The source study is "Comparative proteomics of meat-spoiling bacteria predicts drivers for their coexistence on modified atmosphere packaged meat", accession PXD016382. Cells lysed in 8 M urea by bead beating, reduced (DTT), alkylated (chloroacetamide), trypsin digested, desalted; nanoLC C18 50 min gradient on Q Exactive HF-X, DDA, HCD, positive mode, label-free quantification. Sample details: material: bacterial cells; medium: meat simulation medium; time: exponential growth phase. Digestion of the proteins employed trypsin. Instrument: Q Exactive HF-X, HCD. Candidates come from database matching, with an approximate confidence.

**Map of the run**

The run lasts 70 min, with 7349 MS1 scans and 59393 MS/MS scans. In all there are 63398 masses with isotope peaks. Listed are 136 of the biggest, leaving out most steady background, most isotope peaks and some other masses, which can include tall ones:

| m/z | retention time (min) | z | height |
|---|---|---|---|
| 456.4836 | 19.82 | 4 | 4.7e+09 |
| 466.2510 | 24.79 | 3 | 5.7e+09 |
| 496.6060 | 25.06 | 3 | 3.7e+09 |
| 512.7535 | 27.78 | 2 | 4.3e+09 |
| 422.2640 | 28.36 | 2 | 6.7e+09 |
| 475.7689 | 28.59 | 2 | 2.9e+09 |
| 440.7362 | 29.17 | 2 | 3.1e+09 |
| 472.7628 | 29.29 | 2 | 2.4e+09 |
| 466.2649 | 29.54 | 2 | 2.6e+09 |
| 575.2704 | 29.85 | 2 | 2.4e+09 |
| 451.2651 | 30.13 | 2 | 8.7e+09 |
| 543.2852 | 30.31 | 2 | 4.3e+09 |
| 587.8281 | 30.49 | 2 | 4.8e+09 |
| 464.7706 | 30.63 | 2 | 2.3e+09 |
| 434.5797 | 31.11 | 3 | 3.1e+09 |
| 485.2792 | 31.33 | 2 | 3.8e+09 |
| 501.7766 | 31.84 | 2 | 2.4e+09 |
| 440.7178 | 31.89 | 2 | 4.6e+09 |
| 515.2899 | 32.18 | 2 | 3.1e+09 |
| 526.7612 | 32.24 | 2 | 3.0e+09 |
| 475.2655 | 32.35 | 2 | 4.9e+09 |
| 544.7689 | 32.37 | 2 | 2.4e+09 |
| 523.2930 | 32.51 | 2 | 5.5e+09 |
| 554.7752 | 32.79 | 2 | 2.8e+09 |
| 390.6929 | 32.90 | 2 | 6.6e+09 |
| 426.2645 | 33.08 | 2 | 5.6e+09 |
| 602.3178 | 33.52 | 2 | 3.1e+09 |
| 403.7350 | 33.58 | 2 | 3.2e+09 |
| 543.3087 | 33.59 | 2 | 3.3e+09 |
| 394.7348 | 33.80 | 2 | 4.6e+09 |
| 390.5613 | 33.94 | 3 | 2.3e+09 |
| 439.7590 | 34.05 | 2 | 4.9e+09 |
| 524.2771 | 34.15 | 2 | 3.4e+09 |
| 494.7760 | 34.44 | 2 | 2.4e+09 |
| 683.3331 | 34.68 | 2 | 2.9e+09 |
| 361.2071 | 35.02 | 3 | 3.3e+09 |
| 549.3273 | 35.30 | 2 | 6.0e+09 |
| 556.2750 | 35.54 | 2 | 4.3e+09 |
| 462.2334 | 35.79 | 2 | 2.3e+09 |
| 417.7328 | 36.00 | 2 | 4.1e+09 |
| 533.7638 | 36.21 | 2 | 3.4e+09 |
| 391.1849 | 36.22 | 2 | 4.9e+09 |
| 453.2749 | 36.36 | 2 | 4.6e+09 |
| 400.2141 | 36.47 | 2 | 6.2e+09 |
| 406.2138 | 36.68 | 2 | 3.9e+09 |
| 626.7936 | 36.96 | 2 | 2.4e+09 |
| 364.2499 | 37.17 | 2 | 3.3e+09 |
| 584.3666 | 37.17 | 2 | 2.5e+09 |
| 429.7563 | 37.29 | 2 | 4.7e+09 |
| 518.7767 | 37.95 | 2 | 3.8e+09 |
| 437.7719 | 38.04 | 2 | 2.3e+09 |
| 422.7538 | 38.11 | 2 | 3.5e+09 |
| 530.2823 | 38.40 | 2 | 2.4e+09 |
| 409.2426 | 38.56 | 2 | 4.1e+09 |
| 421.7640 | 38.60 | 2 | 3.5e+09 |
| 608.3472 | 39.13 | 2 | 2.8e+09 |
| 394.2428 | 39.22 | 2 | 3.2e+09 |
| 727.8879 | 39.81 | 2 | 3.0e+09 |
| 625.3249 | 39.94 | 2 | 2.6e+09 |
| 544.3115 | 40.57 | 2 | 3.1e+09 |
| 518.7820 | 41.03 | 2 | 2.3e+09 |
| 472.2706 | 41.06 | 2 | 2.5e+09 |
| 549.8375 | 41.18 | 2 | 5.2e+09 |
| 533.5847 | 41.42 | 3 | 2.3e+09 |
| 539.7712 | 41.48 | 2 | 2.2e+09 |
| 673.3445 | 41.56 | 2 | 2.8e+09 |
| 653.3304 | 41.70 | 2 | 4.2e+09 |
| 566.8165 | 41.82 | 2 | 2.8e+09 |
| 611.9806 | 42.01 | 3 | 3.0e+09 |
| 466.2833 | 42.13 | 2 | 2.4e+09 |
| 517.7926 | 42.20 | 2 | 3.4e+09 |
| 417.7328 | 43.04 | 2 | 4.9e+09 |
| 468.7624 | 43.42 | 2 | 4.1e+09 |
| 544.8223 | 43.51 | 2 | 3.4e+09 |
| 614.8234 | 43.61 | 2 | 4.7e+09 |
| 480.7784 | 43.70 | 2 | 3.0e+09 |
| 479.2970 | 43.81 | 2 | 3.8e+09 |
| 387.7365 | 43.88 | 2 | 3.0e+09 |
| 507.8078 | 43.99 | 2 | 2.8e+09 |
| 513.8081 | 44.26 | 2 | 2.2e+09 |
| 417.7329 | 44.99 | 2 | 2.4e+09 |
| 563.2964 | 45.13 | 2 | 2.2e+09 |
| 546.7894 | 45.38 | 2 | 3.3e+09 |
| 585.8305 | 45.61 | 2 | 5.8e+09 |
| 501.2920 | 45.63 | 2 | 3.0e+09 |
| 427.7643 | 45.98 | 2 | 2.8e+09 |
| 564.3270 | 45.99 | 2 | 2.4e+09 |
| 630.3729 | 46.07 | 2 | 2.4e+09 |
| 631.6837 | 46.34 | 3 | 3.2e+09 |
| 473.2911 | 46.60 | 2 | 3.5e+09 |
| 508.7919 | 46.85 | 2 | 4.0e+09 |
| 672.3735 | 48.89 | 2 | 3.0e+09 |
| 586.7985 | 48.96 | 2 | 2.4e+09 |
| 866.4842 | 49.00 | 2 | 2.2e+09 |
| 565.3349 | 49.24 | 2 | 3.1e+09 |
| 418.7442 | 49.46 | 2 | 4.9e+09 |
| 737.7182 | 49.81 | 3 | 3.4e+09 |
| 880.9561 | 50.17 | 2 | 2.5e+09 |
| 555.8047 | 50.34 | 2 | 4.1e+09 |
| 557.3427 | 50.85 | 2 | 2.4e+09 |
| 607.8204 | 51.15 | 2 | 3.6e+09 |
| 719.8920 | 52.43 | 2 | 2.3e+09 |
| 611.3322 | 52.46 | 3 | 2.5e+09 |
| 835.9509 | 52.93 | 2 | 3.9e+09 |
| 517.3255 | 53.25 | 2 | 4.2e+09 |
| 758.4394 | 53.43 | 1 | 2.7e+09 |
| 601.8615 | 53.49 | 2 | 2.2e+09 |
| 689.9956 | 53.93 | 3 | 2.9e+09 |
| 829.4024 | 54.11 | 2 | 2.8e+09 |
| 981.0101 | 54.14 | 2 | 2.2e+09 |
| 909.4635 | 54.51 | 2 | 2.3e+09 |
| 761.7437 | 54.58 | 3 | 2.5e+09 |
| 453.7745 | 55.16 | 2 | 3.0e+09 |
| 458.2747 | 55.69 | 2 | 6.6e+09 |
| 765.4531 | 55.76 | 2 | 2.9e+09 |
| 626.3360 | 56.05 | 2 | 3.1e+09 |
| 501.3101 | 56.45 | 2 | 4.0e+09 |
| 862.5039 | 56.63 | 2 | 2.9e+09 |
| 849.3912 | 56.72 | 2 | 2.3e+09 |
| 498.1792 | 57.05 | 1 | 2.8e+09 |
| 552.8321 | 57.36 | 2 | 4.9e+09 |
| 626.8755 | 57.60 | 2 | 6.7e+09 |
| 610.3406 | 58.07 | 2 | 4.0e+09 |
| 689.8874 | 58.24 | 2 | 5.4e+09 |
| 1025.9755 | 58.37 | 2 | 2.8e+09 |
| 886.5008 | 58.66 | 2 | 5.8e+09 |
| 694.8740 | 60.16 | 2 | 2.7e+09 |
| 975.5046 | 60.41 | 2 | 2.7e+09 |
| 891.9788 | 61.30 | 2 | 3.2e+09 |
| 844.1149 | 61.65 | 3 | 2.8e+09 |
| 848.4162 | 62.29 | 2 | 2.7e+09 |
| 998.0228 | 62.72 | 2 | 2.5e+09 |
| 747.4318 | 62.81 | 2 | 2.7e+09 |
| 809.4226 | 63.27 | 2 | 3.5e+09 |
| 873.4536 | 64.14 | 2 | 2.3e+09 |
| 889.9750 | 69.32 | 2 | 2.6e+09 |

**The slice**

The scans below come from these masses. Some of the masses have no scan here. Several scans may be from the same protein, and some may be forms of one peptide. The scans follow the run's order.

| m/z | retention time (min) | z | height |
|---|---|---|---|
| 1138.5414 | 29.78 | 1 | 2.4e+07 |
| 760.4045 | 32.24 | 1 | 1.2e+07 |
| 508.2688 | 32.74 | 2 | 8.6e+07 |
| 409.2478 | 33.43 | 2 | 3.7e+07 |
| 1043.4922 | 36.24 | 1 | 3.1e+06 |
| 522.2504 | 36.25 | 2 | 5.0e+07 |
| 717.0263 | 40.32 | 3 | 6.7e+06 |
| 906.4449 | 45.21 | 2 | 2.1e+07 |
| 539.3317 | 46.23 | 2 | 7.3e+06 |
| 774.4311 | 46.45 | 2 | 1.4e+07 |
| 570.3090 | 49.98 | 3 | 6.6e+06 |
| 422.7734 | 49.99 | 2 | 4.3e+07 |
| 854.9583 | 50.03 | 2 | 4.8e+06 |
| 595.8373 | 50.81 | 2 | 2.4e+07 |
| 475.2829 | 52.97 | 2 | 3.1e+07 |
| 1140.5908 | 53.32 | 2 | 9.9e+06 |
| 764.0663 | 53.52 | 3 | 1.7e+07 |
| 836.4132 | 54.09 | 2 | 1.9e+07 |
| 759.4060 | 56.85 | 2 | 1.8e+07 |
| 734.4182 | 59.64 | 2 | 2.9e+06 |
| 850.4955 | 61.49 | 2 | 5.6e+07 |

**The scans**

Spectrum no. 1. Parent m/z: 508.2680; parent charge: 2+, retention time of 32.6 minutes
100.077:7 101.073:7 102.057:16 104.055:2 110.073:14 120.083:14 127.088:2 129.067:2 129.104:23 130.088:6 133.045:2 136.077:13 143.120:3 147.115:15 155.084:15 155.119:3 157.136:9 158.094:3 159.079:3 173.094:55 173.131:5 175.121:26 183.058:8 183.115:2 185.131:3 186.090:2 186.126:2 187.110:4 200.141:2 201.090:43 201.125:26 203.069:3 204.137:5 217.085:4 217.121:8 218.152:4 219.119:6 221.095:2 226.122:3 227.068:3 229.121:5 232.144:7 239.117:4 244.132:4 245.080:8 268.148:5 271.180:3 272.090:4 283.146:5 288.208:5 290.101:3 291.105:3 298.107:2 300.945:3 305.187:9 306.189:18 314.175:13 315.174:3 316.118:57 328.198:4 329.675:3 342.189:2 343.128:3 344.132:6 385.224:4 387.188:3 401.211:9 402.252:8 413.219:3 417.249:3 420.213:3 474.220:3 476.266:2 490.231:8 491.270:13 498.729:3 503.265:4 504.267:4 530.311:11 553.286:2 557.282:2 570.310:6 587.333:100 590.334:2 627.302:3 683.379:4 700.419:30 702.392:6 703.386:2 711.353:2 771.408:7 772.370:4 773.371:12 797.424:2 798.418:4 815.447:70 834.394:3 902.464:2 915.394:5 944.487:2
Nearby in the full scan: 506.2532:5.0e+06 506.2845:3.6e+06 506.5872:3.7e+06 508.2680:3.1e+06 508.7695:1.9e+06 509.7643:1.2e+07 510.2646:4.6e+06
Assigned peaks: 175.121 is y1 +R, 288.208 is y2 +L, 402.252 is y3 +N, 530.311 is y4 +Q, 587.333 is y5 +G, 700.419 is y6 +I, 815.447 is y7 +D, 944.487 is y8 +E, 201.090 is b2 +AE, 316.118 is b3 +D, 158.094 is y1-NH3, 271.180 is y2-NH3, 385.224 is y3-NH3, 570.310 is y5-NH3, 798.418 is y7-NH3, 298.107 is b3-H2O, 173.094 is a2, 186.090 is GQ internal, 201.125 is DI-CO internal, 217.085 is ED-CO internal, 227.068 is ED-H2O internal, 229.121 is DI internal, 245.080 is ED internal, 413.219 is IGQN internal, 101.073 is imm(Q), 102.057 is imm(E)
Sequence: AEDIGQNLR
Estimated confidence: secure, 99%
Source protein: Ribosomal RNA small subunit methyltransferase G (rsmG, A0A9Q3SYU9)

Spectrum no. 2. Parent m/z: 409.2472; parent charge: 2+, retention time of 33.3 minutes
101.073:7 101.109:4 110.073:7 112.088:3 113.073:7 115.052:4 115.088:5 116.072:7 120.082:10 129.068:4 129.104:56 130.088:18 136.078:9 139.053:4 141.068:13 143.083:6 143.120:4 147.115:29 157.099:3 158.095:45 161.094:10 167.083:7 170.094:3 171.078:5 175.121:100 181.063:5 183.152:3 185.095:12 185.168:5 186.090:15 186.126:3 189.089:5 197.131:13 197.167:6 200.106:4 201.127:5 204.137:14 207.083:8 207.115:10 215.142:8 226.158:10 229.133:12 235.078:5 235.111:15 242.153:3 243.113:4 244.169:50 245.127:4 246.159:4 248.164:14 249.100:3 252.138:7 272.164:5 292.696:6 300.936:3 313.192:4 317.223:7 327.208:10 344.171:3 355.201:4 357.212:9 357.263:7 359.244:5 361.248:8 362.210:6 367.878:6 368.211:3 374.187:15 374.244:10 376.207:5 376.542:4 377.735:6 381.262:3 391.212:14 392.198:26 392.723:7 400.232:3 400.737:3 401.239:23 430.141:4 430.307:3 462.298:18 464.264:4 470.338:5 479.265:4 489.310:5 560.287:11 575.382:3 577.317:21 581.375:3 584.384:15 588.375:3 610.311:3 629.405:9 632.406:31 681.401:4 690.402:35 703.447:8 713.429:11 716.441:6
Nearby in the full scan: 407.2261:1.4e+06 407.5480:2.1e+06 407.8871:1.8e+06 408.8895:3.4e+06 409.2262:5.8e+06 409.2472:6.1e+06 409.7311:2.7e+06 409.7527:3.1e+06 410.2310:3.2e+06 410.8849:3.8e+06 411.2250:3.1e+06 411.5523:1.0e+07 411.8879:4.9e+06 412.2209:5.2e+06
Assigned peaks: 147.115 is y1 +K, 248.164 is y2 +T, 361.248 is y3 +L, 462.298 is y4 +T, 575.382 is y5 +I, 632.406 is y6 +G, 703.447 is y7 +A, 186.090 is b2 +NA, 243.113 is b3 +G, 129.104 is y1-H2O, 130.088 is y1-NH3, 158.095 is a2, 400.737 is prec-NH3^2+, 101.109 is imm(K)
Sequence: NAGITLTK
Estimated confidence: secure, 99%
Source protein: Ribosomal RNA small subunit methyltransferase G (rsmG, A0A9Q3SYU9)

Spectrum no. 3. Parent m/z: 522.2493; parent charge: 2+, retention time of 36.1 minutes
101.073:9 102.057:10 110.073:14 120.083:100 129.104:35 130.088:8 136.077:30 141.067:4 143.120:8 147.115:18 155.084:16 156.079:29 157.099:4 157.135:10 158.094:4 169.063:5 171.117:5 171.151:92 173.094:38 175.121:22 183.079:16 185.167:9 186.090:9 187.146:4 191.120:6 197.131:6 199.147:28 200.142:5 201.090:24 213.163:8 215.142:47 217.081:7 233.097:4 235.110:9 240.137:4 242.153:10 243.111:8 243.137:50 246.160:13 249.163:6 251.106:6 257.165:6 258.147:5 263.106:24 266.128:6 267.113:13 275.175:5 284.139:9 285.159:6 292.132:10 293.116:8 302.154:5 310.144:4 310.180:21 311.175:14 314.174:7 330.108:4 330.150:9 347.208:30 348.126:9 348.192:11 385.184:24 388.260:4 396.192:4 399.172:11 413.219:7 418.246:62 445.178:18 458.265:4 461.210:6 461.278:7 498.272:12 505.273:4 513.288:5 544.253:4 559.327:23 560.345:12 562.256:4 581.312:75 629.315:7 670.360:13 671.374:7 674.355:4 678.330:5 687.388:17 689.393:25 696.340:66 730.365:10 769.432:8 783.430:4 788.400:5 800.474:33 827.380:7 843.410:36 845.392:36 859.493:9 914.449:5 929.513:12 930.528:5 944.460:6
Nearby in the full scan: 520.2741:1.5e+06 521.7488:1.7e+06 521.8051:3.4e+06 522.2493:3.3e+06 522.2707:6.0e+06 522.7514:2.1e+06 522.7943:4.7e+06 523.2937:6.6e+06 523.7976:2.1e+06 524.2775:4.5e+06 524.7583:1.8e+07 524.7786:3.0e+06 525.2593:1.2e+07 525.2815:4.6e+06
Assigned peaks: 175.121 is y1 +R, 246.160 is y2 +A, 347.208 is y3 +T, 418.246 is y4 +A, 581.312 is y5 +Y, 696.340 is y6 +D, 843.410 is y7 +F, 914.449 is y8 +A, 201.090 is b2 +EA, 158.094 is y1-NH3, 678.330 is y6-H2O, 183.079 is b2-H2O, 330.150 is b3-H2O, 445.178 is b4-H2O, 102.057 is a1, 173.094 is a2, 120.083 is imm(F), 136.077 is imm(Y)
Sequence: EAFDYATAR
Estimated confidence: secure, 99%
Source protein: Ribosomal RNA small subunit methyltransferase G (rsmG, A0A9Q3SYU9)
Probably mixed in: IEIQGNLQK (2+, m/z 521.81): 147.115 is y1, 243.137 is b2, 275.175 is y2, 388.260 is y3, 559.327 is y5, 687.388 is y6, 800.474 is y7, 929.513 is y8

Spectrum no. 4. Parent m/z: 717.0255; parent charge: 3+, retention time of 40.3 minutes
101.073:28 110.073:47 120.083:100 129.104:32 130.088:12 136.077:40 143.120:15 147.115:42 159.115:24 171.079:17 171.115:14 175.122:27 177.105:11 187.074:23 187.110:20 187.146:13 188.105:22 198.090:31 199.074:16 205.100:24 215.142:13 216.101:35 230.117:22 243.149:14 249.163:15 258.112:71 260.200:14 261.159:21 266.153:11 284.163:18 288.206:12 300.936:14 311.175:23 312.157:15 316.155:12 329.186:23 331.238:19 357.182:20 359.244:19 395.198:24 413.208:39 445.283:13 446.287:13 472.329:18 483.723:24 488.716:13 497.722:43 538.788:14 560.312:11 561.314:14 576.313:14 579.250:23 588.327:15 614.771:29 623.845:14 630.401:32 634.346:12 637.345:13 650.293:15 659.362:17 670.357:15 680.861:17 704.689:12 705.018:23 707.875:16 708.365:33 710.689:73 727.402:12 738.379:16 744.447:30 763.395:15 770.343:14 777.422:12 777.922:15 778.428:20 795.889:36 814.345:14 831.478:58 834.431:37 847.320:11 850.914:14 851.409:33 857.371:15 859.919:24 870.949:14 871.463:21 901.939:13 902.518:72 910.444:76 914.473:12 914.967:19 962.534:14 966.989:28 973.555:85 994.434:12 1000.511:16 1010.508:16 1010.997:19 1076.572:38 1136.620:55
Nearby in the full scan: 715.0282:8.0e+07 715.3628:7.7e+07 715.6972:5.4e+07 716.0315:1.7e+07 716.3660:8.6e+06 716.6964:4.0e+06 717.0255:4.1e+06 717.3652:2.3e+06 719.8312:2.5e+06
Assigned peaks: 175.122 is y1 +R, 288.206 is y2 +L, 359.244 is y3 +A, 472.329 is y4 +L, 630.401 is y6 +GT, 744.447 is y7 +N, 831.478 is y8 +S, 902.518 is y9 +A, 973.555 is y10 +A, 1136.620 is y11 +Y, 637.345 is y12^2+ +H, 680.861 is y13^2+ +S, 738.379 is y14^2+ +D, 795.889 is y15^2+ +D, 859.919 is y16^2+ +Q, 910.444 is y17^2+ +T, 966.989 is y18^2+ +I, 1010.508 is y19^2+ +S, 216.101 is b2 +QS, 329.186 is b3 +I, 850.914 is y16-H2O^2+, 851.409 is y16-NH3^2+, 901.939 is y17-NH3^2+, 198.090 is b2-H2O, 199.074 is b2-NH3, 311.175 is b3-H2O, 312.157 is b3-NH3, 413.208 is b4-NH3, 770.343 is b7-H2O, 857.371 is b8-H2O, 994.434 is b9-H2O, 497.722 is b9-H2O^2+, 579.250 is b10-H2O^2+, 614.771 is b11-H2O^2+, 650.293 is b12-H2O^2+, 101.073 is a1, 188.105 is a2, 710.689 is prec-H2O^3+, 187.146 is IT-CO internal, 215.142 is IT internal, 230.117 is TQ internal, 110.073 is imm(H), 136.077 is imm(Y)
Sequence: QSITQDDSHYAASNGTLALR with an M+1 precursor
Estimated confidence: secure, 99%
Source protein: Aminotransferase (KIJ12_01700, A0A9Q3SUD4)

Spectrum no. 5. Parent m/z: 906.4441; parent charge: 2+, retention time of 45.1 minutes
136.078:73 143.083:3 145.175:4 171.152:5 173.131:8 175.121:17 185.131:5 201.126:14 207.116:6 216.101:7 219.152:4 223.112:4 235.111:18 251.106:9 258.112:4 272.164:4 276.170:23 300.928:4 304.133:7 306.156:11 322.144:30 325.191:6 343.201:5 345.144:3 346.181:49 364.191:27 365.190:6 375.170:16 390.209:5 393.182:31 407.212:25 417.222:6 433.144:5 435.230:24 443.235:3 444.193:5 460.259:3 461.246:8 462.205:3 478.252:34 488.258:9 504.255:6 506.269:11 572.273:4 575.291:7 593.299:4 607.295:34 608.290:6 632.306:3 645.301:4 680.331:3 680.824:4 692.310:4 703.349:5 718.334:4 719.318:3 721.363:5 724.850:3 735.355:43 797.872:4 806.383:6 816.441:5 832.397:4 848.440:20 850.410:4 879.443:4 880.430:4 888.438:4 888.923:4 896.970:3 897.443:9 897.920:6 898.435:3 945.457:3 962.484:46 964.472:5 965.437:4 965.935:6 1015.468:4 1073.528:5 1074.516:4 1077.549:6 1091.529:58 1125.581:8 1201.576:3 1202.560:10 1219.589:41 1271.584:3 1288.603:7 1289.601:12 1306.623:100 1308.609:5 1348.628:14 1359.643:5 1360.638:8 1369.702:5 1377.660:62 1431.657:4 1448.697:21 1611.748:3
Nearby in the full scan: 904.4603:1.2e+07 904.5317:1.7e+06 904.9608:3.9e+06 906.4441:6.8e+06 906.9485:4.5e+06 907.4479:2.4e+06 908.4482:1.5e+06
Assigned peaks: 175.121 is y1 +R, 276.170 is y2 +T, 407.212 is y3 +M, 478.252 is y4 +A, 607.295 is y5 +E, 735.355 is y6 +Q, 848.440 is y7 +L, 962.484 is y8 +N, 1091.529 is y9 +E, 1219.589 is y10 +Q, 1306.623 is y11 +S, 1377.660 is y12 +A, 1448.697 is y13 +A, 724.850 is y13^2+, 806.383 is y14^2+ +Y, 201.126 is b2 +LS, 364.191 is b3 +Y, 435.230 is b4 +A, 506.269 is b5 +A, 593.299 is b6 +S, 721.363 is b7 +Q, 850.410 is b8 +E, 718.334 is y6-NH3, 945.457 is y8-NH3, 1073.528 is y9-H2O, 1201.576 is y10-H2O, 1202.560 is y10-NH3, 1288.603 is y11-H2O, 1289.601 is y11-NH3, 645.301 is y11-NH3^2+, 1359.643 is y12-H2O, 1360.638 is y12-NH3, 680.331 is y12-H2O^2+, 680.824 is y12-NH3^2+, 797.872 is y14-NH3^2+, 346.181 is b3-H2O, 417.222 is b4-H2O, 488.258 is b5-H2O, 575.291 is b6-H2O, 703.349 is b7-H2O, 832.397 is b8-H2O, 173.131 is a2, 897.443 is prec-H2O^2+, 143.083 is AA internal, 207.116 is YA-CO internal, 216.101 is SQ internal, 223.112 is SY-CO internal, 235.111 is YA internal, 251.106 is SY internal, 258.112 is QE internal, 304.133 is SYA-H2O internal, 322.144 is SYA internal, 345.144 is SQE internal, 393.182 is SYAA internal, 136.078 is imm(Y)
Sequence: LSYAASQENLQEAMTR
Estimated confidence: secure, 99%
Source protein: Aminotransferase (KIJ12_01700, A0A9Q3SUD4)

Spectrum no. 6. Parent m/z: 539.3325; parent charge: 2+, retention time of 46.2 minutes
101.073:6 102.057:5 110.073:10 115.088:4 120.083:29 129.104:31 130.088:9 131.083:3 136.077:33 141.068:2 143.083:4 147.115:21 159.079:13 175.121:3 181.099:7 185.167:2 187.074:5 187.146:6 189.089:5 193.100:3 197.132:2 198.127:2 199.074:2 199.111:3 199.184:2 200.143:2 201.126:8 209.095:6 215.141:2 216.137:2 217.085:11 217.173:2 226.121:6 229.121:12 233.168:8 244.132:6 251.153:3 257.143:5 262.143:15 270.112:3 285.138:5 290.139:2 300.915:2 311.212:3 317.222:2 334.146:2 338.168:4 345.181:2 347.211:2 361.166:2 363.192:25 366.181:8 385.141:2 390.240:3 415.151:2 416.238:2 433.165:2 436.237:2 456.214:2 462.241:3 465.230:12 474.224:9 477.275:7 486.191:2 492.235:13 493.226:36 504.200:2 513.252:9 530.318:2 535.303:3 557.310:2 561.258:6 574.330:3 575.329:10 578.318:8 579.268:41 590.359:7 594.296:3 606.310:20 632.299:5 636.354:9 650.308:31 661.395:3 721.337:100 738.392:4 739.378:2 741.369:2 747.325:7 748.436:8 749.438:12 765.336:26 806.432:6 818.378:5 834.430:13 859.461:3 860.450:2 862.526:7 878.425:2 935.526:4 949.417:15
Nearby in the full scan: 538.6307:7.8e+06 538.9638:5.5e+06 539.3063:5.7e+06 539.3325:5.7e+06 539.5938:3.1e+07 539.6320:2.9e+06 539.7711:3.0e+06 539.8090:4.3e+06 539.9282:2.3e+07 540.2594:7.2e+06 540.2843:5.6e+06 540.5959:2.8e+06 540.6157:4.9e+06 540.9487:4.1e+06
Assigned peaks: 175.121 is y1 +R, 436.237 is y3 +FN, 535.303 is y4 +V, 636.354 is y5 +T, 749.438 is y6 +L, 862.526 is y7 +L, 216.137 is b2 +KS, 198.127 is b2-H2O, 199.111 is b2-NH3, 311.212 is b3-H2O, 530.318 is prec-H2O^2+, 120.083 is imm(F)
Sequence: KSLLTVFNR
Estimated confidence: probable, 90%
Source protein: Aminotransferase (KIJ12_01700, A0A9Q3SUD4)
Probably mixed in: KAFDIYQSALSSGVK (3+, m/z 538.63): 147.115 is y1, 200.143 is b2, 347.211 is b3, 390.240 is y4, 462.241 is b4, 477.275 is y5, 575.329 is b5, 590.359 is y6, 661.395 is y7, 738.392 is b6

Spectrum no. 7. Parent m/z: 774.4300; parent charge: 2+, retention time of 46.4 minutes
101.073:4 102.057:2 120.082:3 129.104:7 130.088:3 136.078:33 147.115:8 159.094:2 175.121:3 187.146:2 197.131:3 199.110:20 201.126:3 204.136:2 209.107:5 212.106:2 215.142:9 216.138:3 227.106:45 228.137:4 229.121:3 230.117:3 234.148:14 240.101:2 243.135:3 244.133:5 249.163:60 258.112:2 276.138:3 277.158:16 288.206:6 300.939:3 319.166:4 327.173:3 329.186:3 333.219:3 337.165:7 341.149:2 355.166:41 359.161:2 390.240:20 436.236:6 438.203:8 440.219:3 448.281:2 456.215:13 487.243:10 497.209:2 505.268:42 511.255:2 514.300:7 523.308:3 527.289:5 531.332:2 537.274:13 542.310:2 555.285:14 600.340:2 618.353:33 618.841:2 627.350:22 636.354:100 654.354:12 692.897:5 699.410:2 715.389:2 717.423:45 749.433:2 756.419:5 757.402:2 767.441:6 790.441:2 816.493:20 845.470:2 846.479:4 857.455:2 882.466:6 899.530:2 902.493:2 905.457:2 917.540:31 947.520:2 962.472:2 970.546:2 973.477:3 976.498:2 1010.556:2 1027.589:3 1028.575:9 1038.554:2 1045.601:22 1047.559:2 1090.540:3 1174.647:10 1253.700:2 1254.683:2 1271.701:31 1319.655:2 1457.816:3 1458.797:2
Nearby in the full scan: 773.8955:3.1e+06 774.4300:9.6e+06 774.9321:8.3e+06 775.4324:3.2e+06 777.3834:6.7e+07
Assigned peaks: 147.115 is y1 +K, 234.148 is y2 +S, 333.219 is y3 +V, 390.240 is y4 +G, 505.268 is y5 +N[Deamidated], 618.353 is y6 +L, 717.423 is y7 +V, 816.493 is y8 +V, 917.540 is y9 +T, 1045.601 is y10 +Q, 523.308 is y10^2+, 1174.647 is y11 +E, 1271.701 is y12 +P, 636.354 is y12^2+, 692.897 is y13^2+ +L, 277.158 is b2 +YL, 129.104 is y1-H2O, 130.088 is y1-NH3, 216.138 is y2-H2O, 600.340 is y6-H2O, 699.410 is y7-H2O, 899.530 is y9-H2O, 1027.589 is y10-H2O, 1028.575 is y10-NH3, 514.300 is y10-H2O^2+, 1253.700 is y12-H2O, 1254.683 is y12-NH3, 627.350 is y12-H2O^2+, 249.163 is a2, 199.110 is PE-CO internal, 201.126 is TV internal, 212.106 is QT-H2O internal, 227.106 is PE internal, 229.121 is LN[Deamidated] internal, 230.117 is QT internal, 240.101 is EQ-H2O internal, 244.133 is GVS internal, 258.112 is EQ internal, 329.186 is QTV internal, 341.149 is EQT-H2O internal, 355.166 is PEQ internal, 359.161 is EQT internal, 456.215 is PEQT internal, 555.285 is PEQTV internal, 654.354 is PEQTVV internal, 101.073 is imm(Q), 102.057 is imm(E), 136.078 is imm(Y)
Sequence: YLPEQTVVLN[Deamidated]GVSK
Estimated confidence: secure, 99%
Source protein: Aminotransferase (KIJ12_01700, A0A9Q3SUD4)

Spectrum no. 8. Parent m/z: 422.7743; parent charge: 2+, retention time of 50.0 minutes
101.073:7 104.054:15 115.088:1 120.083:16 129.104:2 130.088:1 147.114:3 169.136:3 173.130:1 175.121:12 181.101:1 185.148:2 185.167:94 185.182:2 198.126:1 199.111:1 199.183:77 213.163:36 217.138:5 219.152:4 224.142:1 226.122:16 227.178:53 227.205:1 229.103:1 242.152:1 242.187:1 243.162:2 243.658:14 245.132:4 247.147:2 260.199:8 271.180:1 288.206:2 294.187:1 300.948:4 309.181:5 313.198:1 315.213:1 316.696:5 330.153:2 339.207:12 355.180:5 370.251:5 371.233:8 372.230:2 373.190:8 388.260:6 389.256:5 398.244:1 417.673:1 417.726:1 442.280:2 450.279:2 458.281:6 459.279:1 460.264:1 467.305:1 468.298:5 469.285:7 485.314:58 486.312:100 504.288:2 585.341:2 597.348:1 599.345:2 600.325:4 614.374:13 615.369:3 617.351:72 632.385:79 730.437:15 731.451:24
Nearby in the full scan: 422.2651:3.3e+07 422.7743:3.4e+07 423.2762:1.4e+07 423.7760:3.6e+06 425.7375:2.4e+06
Assigned peaks: 147.114 is y1 +K, 260.199 is y2 +L, 388.260 is y3 +Q, 485.314 is y4 +P, 243.162 is y4^2+, 632.385 is y5 +F, 316.696 is y5^2+, 731.451 is y6 +V, 213.163 is b2 +IV, 585.341 is b5 +FPQ, 129.104 is y1-H2O, 130.088 is y1-NH3, 242.187 is y2-H2O, 370.251 is y3-H2O, 371.233 is y3-NH3, 467.305 is y4-H2O, 185.167 is a2, 339.207 is PQL internal, 373.190 is FPQ internal, 101.073 is imm(Q), 120.083 is imm(F)
Sequence: IVFPQLK
Estimated confidence: secure, 99%
Source protein: Ribosomal RNA small subunit methyltransferase G (rsmG, A0A9Q3SYU9)

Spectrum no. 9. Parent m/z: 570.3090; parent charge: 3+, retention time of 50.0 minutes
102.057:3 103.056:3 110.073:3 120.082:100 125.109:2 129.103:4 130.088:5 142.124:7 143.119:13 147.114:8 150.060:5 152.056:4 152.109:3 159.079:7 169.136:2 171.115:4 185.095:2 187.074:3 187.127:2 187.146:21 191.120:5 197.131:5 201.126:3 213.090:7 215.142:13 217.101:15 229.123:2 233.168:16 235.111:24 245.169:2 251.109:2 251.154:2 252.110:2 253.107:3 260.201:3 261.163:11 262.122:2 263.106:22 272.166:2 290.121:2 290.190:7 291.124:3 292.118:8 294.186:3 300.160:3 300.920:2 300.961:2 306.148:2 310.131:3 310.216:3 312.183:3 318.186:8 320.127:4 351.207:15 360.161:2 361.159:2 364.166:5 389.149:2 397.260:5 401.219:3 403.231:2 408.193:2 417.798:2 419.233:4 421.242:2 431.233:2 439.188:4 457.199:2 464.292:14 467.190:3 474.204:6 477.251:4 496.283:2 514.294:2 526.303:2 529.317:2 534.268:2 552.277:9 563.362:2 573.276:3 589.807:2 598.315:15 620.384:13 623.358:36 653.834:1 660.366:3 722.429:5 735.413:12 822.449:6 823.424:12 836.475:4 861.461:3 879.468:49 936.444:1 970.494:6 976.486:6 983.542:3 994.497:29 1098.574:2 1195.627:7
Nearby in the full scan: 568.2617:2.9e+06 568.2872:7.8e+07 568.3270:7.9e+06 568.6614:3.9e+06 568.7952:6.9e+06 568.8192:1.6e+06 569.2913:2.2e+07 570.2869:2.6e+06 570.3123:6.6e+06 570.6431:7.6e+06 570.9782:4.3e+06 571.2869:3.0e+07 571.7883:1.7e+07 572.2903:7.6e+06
Assigned peaks: 147.114 is y1 +K, 260.201 is y2 +I, 397.260 is y3 +H, 526.303 is y4 +E, 623.358 is y5 +P, 312.183 is y5^2+, 722.429 is y6 +V, 836.475 is y7 +N, 983.542 is y8 +F, 1098.574 is y9 +D, 1195.627 is y10 +P, 598.315 is y10^2+, 215.142 is b2 +LT, 514.294 is b5 +LGE, 129.103 is y1-H2O, 130.088 is y1-NH3, 589.807 is y10-NH3^2+, 653.834 is y11-H2O^2+, 197.131 is b2-H2O, 310.216 is b3-H2O, 496.283 is b5-H2O, 187.146 is a2, 272.166 is TLG internal, 300.160 is LGE internal, 360.161 is PDF internal, 364.166 is PEH internal, 474.204 is PDFN internal, 477.251 is PEHI internal, 573.276 is PDFNV internal, 102.057 is imm(E), 110.073 is imm(H), 120.082 is imm(F)
Sequence: LTLGEPDFNVPEHIK
Estimated confidence: secure, 99%
Source protein: Aminotransferase (KIJ12_01700, A0A9Q3SUD4)
Probably mixed in: FDGSDGVLGFK (2+, m/z 571.29): 263.106 is b2, 294.186 is y2, 320.127 is b3, 351.207 is y3, 464.292 is y4, 563.362 is y5, 620.384 is y6, 735.413 is y7, 822.449 is y8, 879.468 is y9, 994.497 is y10

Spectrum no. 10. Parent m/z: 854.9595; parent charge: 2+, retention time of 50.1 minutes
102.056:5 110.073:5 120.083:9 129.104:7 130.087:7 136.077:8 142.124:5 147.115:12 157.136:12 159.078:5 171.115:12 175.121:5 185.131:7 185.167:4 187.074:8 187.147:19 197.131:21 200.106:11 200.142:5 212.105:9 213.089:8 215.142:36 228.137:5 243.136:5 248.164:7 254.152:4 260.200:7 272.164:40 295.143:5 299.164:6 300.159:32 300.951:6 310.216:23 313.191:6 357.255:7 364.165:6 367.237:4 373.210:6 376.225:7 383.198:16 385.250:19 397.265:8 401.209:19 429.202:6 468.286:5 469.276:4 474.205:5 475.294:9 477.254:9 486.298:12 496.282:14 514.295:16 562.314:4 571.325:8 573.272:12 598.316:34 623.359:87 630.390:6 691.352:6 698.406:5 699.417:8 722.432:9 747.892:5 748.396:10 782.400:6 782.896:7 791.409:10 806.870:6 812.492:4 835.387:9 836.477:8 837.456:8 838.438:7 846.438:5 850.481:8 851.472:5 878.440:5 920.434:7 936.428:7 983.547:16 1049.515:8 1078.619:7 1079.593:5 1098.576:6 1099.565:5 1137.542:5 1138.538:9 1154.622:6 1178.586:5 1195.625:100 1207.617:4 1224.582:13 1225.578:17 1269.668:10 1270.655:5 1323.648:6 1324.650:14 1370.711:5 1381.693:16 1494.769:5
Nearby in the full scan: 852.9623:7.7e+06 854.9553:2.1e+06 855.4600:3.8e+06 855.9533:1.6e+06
The same neutral mass as scan 9, at another charge and at about the same time. Shared peaks include scan 9's y3, y5, y6, y7, y8, y9, y10 and y10^2+.
Assigned peaks: 147.115 is y1 +K, 260.200 is y2 +I, 397.265 is y3 +H, 623.359 is y5 +PE, 722.432 is y6 +V, 836.477 is y7 +N, 983.547 is y8 +F, 1098.576 is y9 +D, 1195.625 is y10 +P, 598.316 is y10^2+, 1381.693 is y12 +GE, 691.352 is y12^2+, 1494.769 is y13 +L, 747.892 is y13^2+, 215.142 is b2 +LT, 385.250 is b4 +LG, 514.295 is b5 +E, 129.104 is y1-H2O, 130.087 is y1-NH3, 197.131 is b2-H2O, 310.216 is b3-H2O, 367.237 is b4-H2O, 496.282 is b5-H2O, 187.147 is a2, 357.255 is a4, 486.298 is a5, 846.438 is prec-NH3^2+, 159.078 is GE-CO internal, 171.115 is LG internal, 187.074 is GE internal, 213.089 is PD internal, 254.152 is TLG-H2O internal, 272.164 is TLG internal, 300.159 is LGE internal, 364.165 is PEH internal, 401.209 is TLGE internal, 474.205 is PDFN internal, 477.254 is PEHI internal, 573.272 is PDFNV internal, 102.056 is imm(E), 110.073 is imm(H), 120.083 is imm(F)
Sequence: LTLGEPDFNVPEHIK
Estimated confidence: secure, 99%
Source protein: Aminotransferase (KIJ12_01700, A0A9Q3SUD4)

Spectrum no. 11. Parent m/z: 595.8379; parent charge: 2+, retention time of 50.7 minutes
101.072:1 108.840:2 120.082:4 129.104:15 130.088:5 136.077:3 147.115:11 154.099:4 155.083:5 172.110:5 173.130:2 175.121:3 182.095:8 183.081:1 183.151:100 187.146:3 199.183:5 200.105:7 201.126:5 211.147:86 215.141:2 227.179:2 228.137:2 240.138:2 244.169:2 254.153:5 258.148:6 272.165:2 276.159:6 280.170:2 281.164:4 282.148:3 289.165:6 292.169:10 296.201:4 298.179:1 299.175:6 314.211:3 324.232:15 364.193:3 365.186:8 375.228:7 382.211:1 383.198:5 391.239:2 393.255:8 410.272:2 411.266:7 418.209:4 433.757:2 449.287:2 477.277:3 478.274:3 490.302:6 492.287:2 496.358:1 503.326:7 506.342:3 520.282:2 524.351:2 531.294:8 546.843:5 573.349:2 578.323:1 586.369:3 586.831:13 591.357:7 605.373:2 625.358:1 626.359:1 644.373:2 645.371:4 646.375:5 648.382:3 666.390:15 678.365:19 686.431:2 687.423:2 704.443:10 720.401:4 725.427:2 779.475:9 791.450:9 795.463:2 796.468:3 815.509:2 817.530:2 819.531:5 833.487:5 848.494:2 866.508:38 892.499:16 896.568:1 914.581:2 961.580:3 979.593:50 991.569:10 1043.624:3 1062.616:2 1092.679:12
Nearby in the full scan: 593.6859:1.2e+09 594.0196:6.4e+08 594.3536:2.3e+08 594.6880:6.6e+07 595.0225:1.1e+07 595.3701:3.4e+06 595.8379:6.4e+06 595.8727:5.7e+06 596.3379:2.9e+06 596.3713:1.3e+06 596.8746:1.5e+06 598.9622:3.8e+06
Assigned peaks: 175.121 is y1 +R, 289.165 is y2 +N, 418.209 is y3 +E, 531.294 is y4 +L, 678.365 is y5 +F, 791.450 is y6 +L, 892.499 is y7 +T, 991.569 is y8 +V, 1062.616 is y9 +A, 200.105 is b2 +QA, 299.175 is b3 +V, 182.095 is b2-H2O, 183.081 is b2-NH3, 281.164 is b3-H2O, 282.148 is b3-NH3, 382.211 is b4-H2O, 383.198 is b4-NH3, 101.072 is a1, 172.110 is a2, 586.831 is prec-H2O^2+, 120.082 is imm(F)
Sequence: QAVTLFLENR
Estimated confidence: secure, 99%
Source protein: Aminotransferase (KIJ12_01700, A0A9Q3SUD4)

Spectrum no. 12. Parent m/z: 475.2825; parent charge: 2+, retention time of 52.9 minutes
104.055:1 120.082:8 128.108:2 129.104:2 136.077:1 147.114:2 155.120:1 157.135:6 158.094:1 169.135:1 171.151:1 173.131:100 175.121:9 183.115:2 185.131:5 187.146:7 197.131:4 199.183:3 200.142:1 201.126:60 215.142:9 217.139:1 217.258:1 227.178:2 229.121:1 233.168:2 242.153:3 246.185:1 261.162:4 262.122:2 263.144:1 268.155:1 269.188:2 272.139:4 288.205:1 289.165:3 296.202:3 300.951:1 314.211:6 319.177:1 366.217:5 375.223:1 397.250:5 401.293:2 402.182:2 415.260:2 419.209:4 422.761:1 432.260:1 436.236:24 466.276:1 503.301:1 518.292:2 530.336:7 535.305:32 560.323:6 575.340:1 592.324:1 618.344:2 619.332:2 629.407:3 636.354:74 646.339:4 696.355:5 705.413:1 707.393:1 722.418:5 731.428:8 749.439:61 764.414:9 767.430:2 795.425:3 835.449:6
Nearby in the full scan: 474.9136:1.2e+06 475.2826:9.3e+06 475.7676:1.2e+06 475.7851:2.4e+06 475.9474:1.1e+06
Relative to scan 6, this peptide measures about 128.10 Da lighter. The peaks in common include that scan's y1, y3, y4, y5 and y6.
Assigned peaks: 175.121 is y1 +R, 289.165 is y2 +N, 436.236 is y3 +F, 535.305 is y4 +V, 268.155 is y4^2+, 636.354 is y5 +T, 749.439 is y6 +L, 375.223 is y6^2+, 201.126 is b2 +SL, 314.211 is b3 +L, 415.260 is b4 +T, 158.094 is y1-NH3, 272.139 is y2-NH3, 419.209 is y3-NH3, 618.344 is y5-H2O, 619.332 is y5-NH3, 731.428 is y6-H2O, 366.217 is y6-H2O^2+, 422.761 is y7-H2O^2+, 183.115 is b2-H2O, 296.202 is b3-H2O, 397.250 is b4-H2O, 173.131 is a2, 466.276 is prec-H2O^2+, 187.146 is LT-CO internal, 197.131 is LT-H2O internal, 199.183 is LL-CO internal, 215.142 is LT internal, 227.178 is LL internal, 262.122 is FN internal, 120.082 is imm(F)
Sequence: SLLTVFNR
Estimated confidence: secure, 99%
Source protein: Aminotransferase (KIJ12_01700, A0A9Q3SUD4)

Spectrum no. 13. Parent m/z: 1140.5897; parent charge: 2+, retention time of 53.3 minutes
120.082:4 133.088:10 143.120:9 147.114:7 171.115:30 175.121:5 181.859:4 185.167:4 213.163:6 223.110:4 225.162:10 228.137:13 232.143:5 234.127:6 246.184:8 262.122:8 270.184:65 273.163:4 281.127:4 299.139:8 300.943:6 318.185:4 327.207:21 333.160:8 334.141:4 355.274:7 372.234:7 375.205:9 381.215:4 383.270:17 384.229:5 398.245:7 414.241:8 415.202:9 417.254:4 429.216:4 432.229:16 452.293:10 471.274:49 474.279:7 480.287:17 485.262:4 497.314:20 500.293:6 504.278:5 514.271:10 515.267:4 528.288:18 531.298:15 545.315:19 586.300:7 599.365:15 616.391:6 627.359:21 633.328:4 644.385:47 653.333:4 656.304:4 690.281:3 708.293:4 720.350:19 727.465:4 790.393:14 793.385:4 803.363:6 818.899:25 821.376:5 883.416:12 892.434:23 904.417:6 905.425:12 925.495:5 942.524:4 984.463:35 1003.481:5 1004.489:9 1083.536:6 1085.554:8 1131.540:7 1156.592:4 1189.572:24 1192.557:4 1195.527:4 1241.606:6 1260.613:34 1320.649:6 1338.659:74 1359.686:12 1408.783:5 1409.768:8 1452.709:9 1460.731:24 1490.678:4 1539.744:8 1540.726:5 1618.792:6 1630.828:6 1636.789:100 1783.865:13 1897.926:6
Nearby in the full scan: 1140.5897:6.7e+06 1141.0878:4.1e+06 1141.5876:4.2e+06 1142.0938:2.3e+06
Assigned peaks: 147.114 is y1 +K, 246.184 is y2 +V, 720.350 is y6, 883.416 is y7 +Y, 984.463 is y8 +T, 1083.536 is y9 +V, 1241.606 is y11 +TG, 1338.659 is y12 +P, 1452.709 is y13 +N, 1539.744 is y14 +S, 1636.789 is y15 +P, 818.899 is y15^2+, 1783.865 is y16 +F, 892.434 is y16^2+, 171.115 is b2 +AV, 270.184 is b3 +V, 383.270 is b4 +L, 497.314 is b5 +N, 644.385 is b6 +F, 942.524 is b9 +PSN, 1320.649 is y12-H2O, 1618.792 is y15-H2O, 480.287 is b5-NH3, 627.359 is b6-NH3, 925.495 is b9-NH3, 1630.828 is b16-NH3, 143.120 is a2, 355.274 is a4, 616.391 is a6, 185.167 is VL-CO internal, 213.163 is VL internal, 228.137 is LN internal, 234.127 is NF-CO internal, 262.122 is NF internal, 281.127 is PSN-H2O internal, 299.139 is PSN internal, 327.207 is VLN internal, 375.205 is LNF internal, 474.279 is VLNF internal, 120.082 is imm(F)
Sequence: AVVLNFPSNPTGVTYSEEEVK
Estimated confidence: secure, 99%
Source protein: Aminotransferase (KIJ12_01700, A0A9Q3SUD4)
Probably mixed in: FDASETGITVAGQVDGFDPAQR (2+, m/z 1141.06): 175.121 is y1, 334.141 is b3, 471.274 is y4, 586.300 is y5, 708.293 is b7, 790.393 is y7, 821.376 is b8, 905.425 is y8, 1004.489 is y9, 1189.572 is y11, 1260.613 is y12, 1359.686 is y13, 1460.731 is y14

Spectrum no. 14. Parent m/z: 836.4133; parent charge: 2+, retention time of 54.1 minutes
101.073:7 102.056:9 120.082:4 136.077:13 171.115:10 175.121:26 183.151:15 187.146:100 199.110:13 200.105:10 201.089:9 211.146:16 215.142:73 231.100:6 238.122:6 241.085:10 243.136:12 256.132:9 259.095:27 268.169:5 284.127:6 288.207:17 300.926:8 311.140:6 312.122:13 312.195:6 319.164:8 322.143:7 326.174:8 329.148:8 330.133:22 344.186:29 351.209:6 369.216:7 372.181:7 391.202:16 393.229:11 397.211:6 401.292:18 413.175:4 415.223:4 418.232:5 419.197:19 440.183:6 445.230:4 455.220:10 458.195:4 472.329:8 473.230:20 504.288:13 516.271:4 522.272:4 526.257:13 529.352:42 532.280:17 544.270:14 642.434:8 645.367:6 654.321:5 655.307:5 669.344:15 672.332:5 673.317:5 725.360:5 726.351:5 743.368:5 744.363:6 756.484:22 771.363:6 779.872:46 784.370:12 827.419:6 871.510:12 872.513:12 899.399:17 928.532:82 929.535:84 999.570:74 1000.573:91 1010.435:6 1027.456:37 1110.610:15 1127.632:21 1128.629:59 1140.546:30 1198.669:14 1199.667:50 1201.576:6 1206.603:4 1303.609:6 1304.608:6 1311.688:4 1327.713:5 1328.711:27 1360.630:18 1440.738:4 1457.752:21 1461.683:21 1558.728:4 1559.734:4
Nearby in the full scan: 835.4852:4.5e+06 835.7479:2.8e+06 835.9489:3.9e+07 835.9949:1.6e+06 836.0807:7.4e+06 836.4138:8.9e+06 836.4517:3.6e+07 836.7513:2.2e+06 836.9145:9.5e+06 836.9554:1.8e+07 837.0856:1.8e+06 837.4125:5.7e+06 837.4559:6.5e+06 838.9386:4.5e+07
Assigned peaks: 175.121 is y1 +R, 393.229 is y3 +FA, 522.272 is y4 +E, 669.344 is y5 +F, 784.370 is y6 +D, 899.399 is y7 +D, 1027.456 is y8 +Q, 1140.546 is y9 +I, 1303.609 is y10 +Y, 1360.630 is y11 +G, 1461.683 is y12 +T, 1558.728 is y13 +P, 779.872 is y13^2+, 211.146 is b2 +IP, 312.195 is b3 +T, 369.216 is b4 +G, 532.280 is b5 +Y, 645.367 is b6 +I, 1010.435 is y8-NH3, 771.363 is y13-NH3^2+, 351.209 is b4-H2O, 183.151 is a2, 504.288 is a5, 238.122 is PTG-H2O internal, 256.132 is PTG internal, 322.143 is TGY internal, 419.197 is PTGY internal, 101.073 is imm(Q), 102.056 is imm(E), 120.082 is imm(F), 136.077 is imm(Y), 1304.608 is y10 isotope, 1559.734 is y13 isotope
Sequence: IPTGYIQDDFEFAR
Estimated confidence: secure, 99%
Source protein: Aminotransferase (KIJ12_01700, A0A9Q3SUD4)
Probably mixed in: TLEEAQAGDNIGALLR (2+, m/z 835.95): 215.142 is b2, 288.207 is y2, 344.186 is b3, 401.292 is y3, 472.329 is y4, 473.230 is b4, 529.352 is y5, 544.270 is b5, 642.434 is y6, 743.368 is b7, 756.484 is y7, 871.510 is y8, 928.532 is y9, 999.570 is y10, 1127.632 is y11, 1198.669 is y12, 1327.713 is y13

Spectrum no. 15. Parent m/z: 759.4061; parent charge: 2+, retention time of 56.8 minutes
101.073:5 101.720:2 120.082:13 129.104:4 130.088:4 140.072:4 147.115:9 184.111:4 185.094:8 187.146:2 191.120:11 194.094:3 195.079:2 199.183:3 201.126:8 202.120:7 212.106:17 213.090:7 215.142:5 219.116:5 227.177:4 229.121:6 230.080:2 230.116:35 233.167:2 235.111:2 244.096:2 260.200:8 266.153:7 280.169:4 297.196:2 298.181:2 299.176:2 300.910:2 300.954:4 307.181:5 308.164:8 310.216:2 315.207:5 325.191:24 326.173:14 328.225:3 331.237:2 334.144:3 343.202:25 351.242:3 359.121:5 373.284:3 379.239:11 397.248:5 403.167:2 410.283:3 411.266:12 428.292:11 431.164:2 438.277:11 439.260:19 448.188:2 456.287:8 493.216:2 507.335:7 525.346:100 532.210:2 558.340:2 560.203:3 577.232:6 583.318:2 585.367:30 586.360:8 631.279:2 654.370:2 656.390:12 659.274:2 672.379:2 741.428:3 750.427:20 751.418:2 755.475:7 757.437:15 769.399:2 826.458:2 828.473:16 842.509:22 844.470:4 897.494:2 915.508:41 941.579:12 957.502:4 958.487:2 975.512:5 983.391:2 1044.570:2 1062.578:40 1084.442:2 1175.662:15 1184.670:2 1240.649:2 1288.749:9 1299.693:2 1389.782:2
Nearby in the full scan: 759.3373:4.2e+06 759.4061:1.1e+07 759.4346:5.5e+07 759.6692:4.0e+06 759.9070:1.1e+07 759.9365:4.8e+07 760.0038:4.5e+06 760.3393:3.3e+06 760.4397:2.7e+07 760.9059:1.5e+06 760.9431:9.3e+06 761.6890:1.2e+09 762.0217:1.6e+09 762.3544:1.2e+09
Assigned peaks: 147.115 is y1 +K, 260.200 is y2 +L, 373.284 is y3 +I, 585.367 is y5 +PD, 755.475 is y7 +GI, 842.509 is y8 +S, 941.579 is y9 +V, 1184.670 is y11 +NE, 1299.693 is y12 +D, 219.116 is b2 +AF, 334.144 is b3 +D, 448.188 is b4 +N, 577.232 is b5 +E, 129.104 is y1-H2O, 130.088 is y1-NH3, 431.164 is b4-NH3, 560.203 is b5-NH3, 659.274 is b6-NH3, 191.120 is a2, 120.082 is imm(F)
Sequence: AFDNEVSGIPDILK
Estimated confidence: secure, 99%
Source protein: Aminotransferase (KIJ12_01700, A0A9Q3SUD4)
Probably mixed in: QTLLFSATMPPAIK (2+, m/z 759.43): 230.116 is b2, 331.237 is y3, 343.202 is b3, 428.292 is y4, 456.287 is b4, 525.346 is y5, 656.390 is y6, 757.437 is y7, 828.473 is y8, 915.508 is y9, 1062.578 is y10, 1175.662 is y11, 1288.749 is y12

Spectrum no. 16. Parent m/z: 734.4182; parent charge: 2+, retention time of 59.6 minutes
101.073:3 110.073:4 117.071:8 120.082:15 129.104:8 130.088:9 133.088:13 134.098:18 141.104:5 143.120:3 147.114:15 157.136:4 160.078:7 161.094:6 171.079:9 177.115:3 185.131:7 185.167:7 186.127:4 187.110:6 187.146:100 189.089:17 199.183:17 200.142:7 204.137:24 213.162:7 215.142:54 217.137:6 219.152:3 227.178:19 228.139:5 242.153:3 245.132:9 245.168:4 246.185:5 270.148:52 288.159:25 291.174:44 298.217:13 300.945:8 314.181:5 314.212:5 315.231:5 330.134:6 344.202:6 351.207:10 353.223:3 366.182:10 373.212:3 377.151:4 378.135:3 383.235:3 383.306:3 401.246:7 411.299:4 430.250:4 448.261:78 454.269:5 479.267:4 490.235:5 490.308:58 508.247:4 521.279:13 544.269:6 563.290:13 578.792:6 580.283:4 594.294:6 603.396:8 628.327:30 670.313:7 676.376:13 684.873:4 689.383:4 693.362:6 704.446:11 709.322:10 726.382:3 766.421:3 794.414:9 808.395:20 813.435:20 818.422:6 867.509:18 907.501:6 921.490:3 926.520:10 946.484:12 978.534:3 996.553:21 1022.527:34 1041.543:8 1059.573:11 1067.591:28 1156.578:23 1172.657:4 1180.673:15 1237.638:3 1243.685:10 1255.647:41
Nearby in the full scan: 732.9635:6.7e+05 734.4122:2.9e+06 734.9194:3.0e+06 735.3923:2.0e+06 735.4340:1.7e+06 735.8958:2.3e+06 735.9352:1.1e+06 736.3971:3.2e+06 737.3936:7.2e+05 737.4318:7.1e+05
Assigned peaks: 147.114 is y1 +K, 246.185 is y2 +V, 490.308 is y4 +PF, 603.396 is y5 +L, 704.446 is y6 +T, 867.509 is y7 +Y, 996.553 is y8 +E, 1067.591 is y9 +A, 1180.673 is y10 +L, 189.089 is b2 +TS, 288.159 is b3 +V, 401.246 is b4 +L, 978.534 is b9, 129.104 is y1-H2O, 130.088 is y1-NH3, 171.079 is b2-H2O, 270.148 is b3-H2O, 383.235 is b4-H2O, 454.269 is b5-H2O, 161.094 is a2, 344.202 is PFV internal, 120.082 is imm(F)
Sequence: TSVLAEYTLPFVK
Estimated confidence: secure, 99%
Source protein: Ribosomal RNA small subunit methyltransferase G (rsmG, A0A9Q3SYU9)

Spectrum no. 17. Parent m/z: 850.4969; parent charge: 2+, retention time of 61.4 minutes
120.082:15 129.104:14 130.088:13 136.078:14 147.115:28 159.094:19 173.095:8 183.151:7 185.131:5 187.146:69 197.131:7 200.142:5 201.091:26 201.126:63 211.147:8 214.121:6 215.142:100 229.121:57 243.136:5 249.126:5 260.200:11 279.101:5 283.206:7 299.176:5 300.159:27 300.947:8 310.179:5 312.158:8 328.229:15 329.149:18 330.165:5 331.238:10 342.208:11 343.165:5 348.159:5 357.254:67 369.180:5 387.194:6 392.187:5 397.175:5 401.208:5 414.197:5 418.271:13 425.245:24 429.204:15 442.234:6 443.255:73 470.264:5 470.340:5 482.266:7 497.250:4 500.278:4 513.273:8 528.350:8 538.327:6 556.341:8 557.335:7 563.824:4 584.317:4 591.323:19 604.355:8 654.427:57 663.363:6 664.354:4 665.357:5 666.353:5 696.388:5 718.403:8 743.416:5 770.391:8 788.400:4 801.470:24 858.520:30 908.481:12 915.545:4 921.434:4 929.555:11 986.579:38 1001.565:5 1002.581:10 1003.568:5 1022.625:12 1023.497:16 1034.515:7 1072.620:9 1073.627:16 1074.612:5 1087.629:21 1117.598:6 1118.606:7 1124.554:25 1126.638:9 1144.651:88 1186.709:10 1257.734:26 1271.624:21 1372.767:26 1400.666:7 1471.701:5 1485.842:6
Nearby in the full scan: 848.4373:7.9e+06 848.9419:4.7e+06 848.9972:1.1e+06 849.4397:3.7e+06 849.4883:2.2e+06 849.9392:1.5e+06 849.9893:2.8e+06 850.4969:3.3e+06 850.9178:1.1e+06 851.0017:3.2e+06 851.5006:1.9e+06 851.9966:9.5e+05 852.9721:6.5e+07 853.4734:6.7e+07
Assigned peaks: 147.115 is y1 +K, 260.200 is y2 +L, 357.254 is y3 +P, 470.340 is y4 +L, 654.427 is y6 +PS, 858.520 is y8 +GF, 929.555 is y9 +A, 986.579 is y10 +G, 1087.629 is y11 +T, 1144.651 is y12 +G, 1257.734 is y13 +I, 1372.767 is y14 +D, 1485.842 is y15 +I, 215.142 is b2 +TL, 328.229 is b3 +I, 443.255 is b4 +D, 556.341 is b5 +I, 129.104 is y1-H2O, 130.088 is y1-NH3, 1126.638 is y12-H2O, 563.824 is y12-H2O^2+, 197.131 is b2-H2O, 425.245 is b4-H2O, 538.327 is b5-H2O, 187.146 is a2, 183.151 is LP-CO internal, 201.126 is SL internal, 211.147 is LP internal, 229.121 is ID internal, 342.208 is LID internal, 387.194 is DIGT internal, 120.082 is imm(F)
Sequence: TLIDIGTGAGFPSLPLK
Estimated confidence: secure, 99%
Source protein: Ribosomal RNA small subunit methyltransferase G (rsmG, A0A9Q3SYU9)

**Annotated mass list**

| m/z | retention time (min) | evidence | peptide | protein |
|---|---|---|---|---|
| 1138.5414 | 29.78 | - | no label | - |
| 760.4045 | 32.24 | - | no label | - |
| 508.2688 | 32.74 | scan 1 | AEDIGQNLR | rsmG |
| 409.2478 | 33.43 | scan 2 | NAGITLTK | rsmG |
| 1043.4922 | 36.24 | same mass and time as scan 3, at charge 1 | EAFDYATAR | rsmG |
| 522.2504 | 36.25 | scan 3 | EAFDYATAR | rsmG |
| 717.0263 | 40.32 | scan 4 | QSITQDDSHYAASNGTLALR with an M+1 precursor | Aminotransferase (A0A9Q3SUD4) |
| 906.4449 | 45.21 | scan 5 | LSYAASQENLQEAMTR | Aminotransferase (A0A9Q3SUD4) |
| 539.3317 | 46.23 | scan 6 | KSLLTVFNR | Aminotransferase (A0A9Q3SUD4) |
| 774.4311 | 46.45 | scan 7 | YLPEQTVVLN[Deamidated]GVSK | Aminotransferase (A0A9Q3SUD4) |
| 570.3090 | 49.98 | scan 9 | LTLGEPDFNVPEHIK | Aminotransferase (A0A9Q3SUD4) |
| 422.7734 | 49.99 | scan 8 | IVFPQLK | rsmG |
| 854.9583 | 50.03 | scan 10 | LTLGEPDFNVPEHIK | Aminotransferase (A0A9Q3SUD4) |
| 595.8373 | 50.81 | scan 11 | QAVTLFLENR | Aminotransferase (A0A9Q3SUD4) |
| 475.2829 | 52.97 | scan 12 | SLLTVFNR | Aminotransferase (A0A9Q3SUD4) |
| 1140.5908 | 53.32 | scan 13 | AVVLNFPSNPTGVTYSEEEVK | Aminotransferase (A0A9Q3SUD4) |
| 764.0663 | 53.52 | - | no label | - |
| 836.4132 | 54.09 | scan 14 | IPTGYIQDDFEFAR | Aminotransferase (A0A9Q3SUD4) |
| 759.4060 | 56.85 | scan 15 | AFDNEVSGIPDILK | Aminotransferase (A0A9Q3SUD4) |
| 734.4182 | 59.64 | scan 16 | TSVLAEYTLPFVK | rsmG |
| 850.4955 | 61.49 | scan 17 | TLIDIGTGAGFPSLPLK | rsmG |

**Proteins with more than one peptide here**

- Scans 1, 2, 3, 8, 16 and 17: 6 peptides of Ribosomal RNA small subunit methyltransferase G (rsmG, A0A9Q3SYU9). These scans cover residues 12-19, 74-97, 130-138, 141-149 and 154-166 of its 239 residues.
- Scans 4, 5, 6, 7, 9, 10, 11, 12, 13, 14 and 15: 10 peptides of Aminotransferase (KIJ12_01700, A0A9Q3SUD4). These scans cover residues 6-14, 26-54, 59-88, 174-194, 228-241, 333-346 and 372-387 of its 398 residues.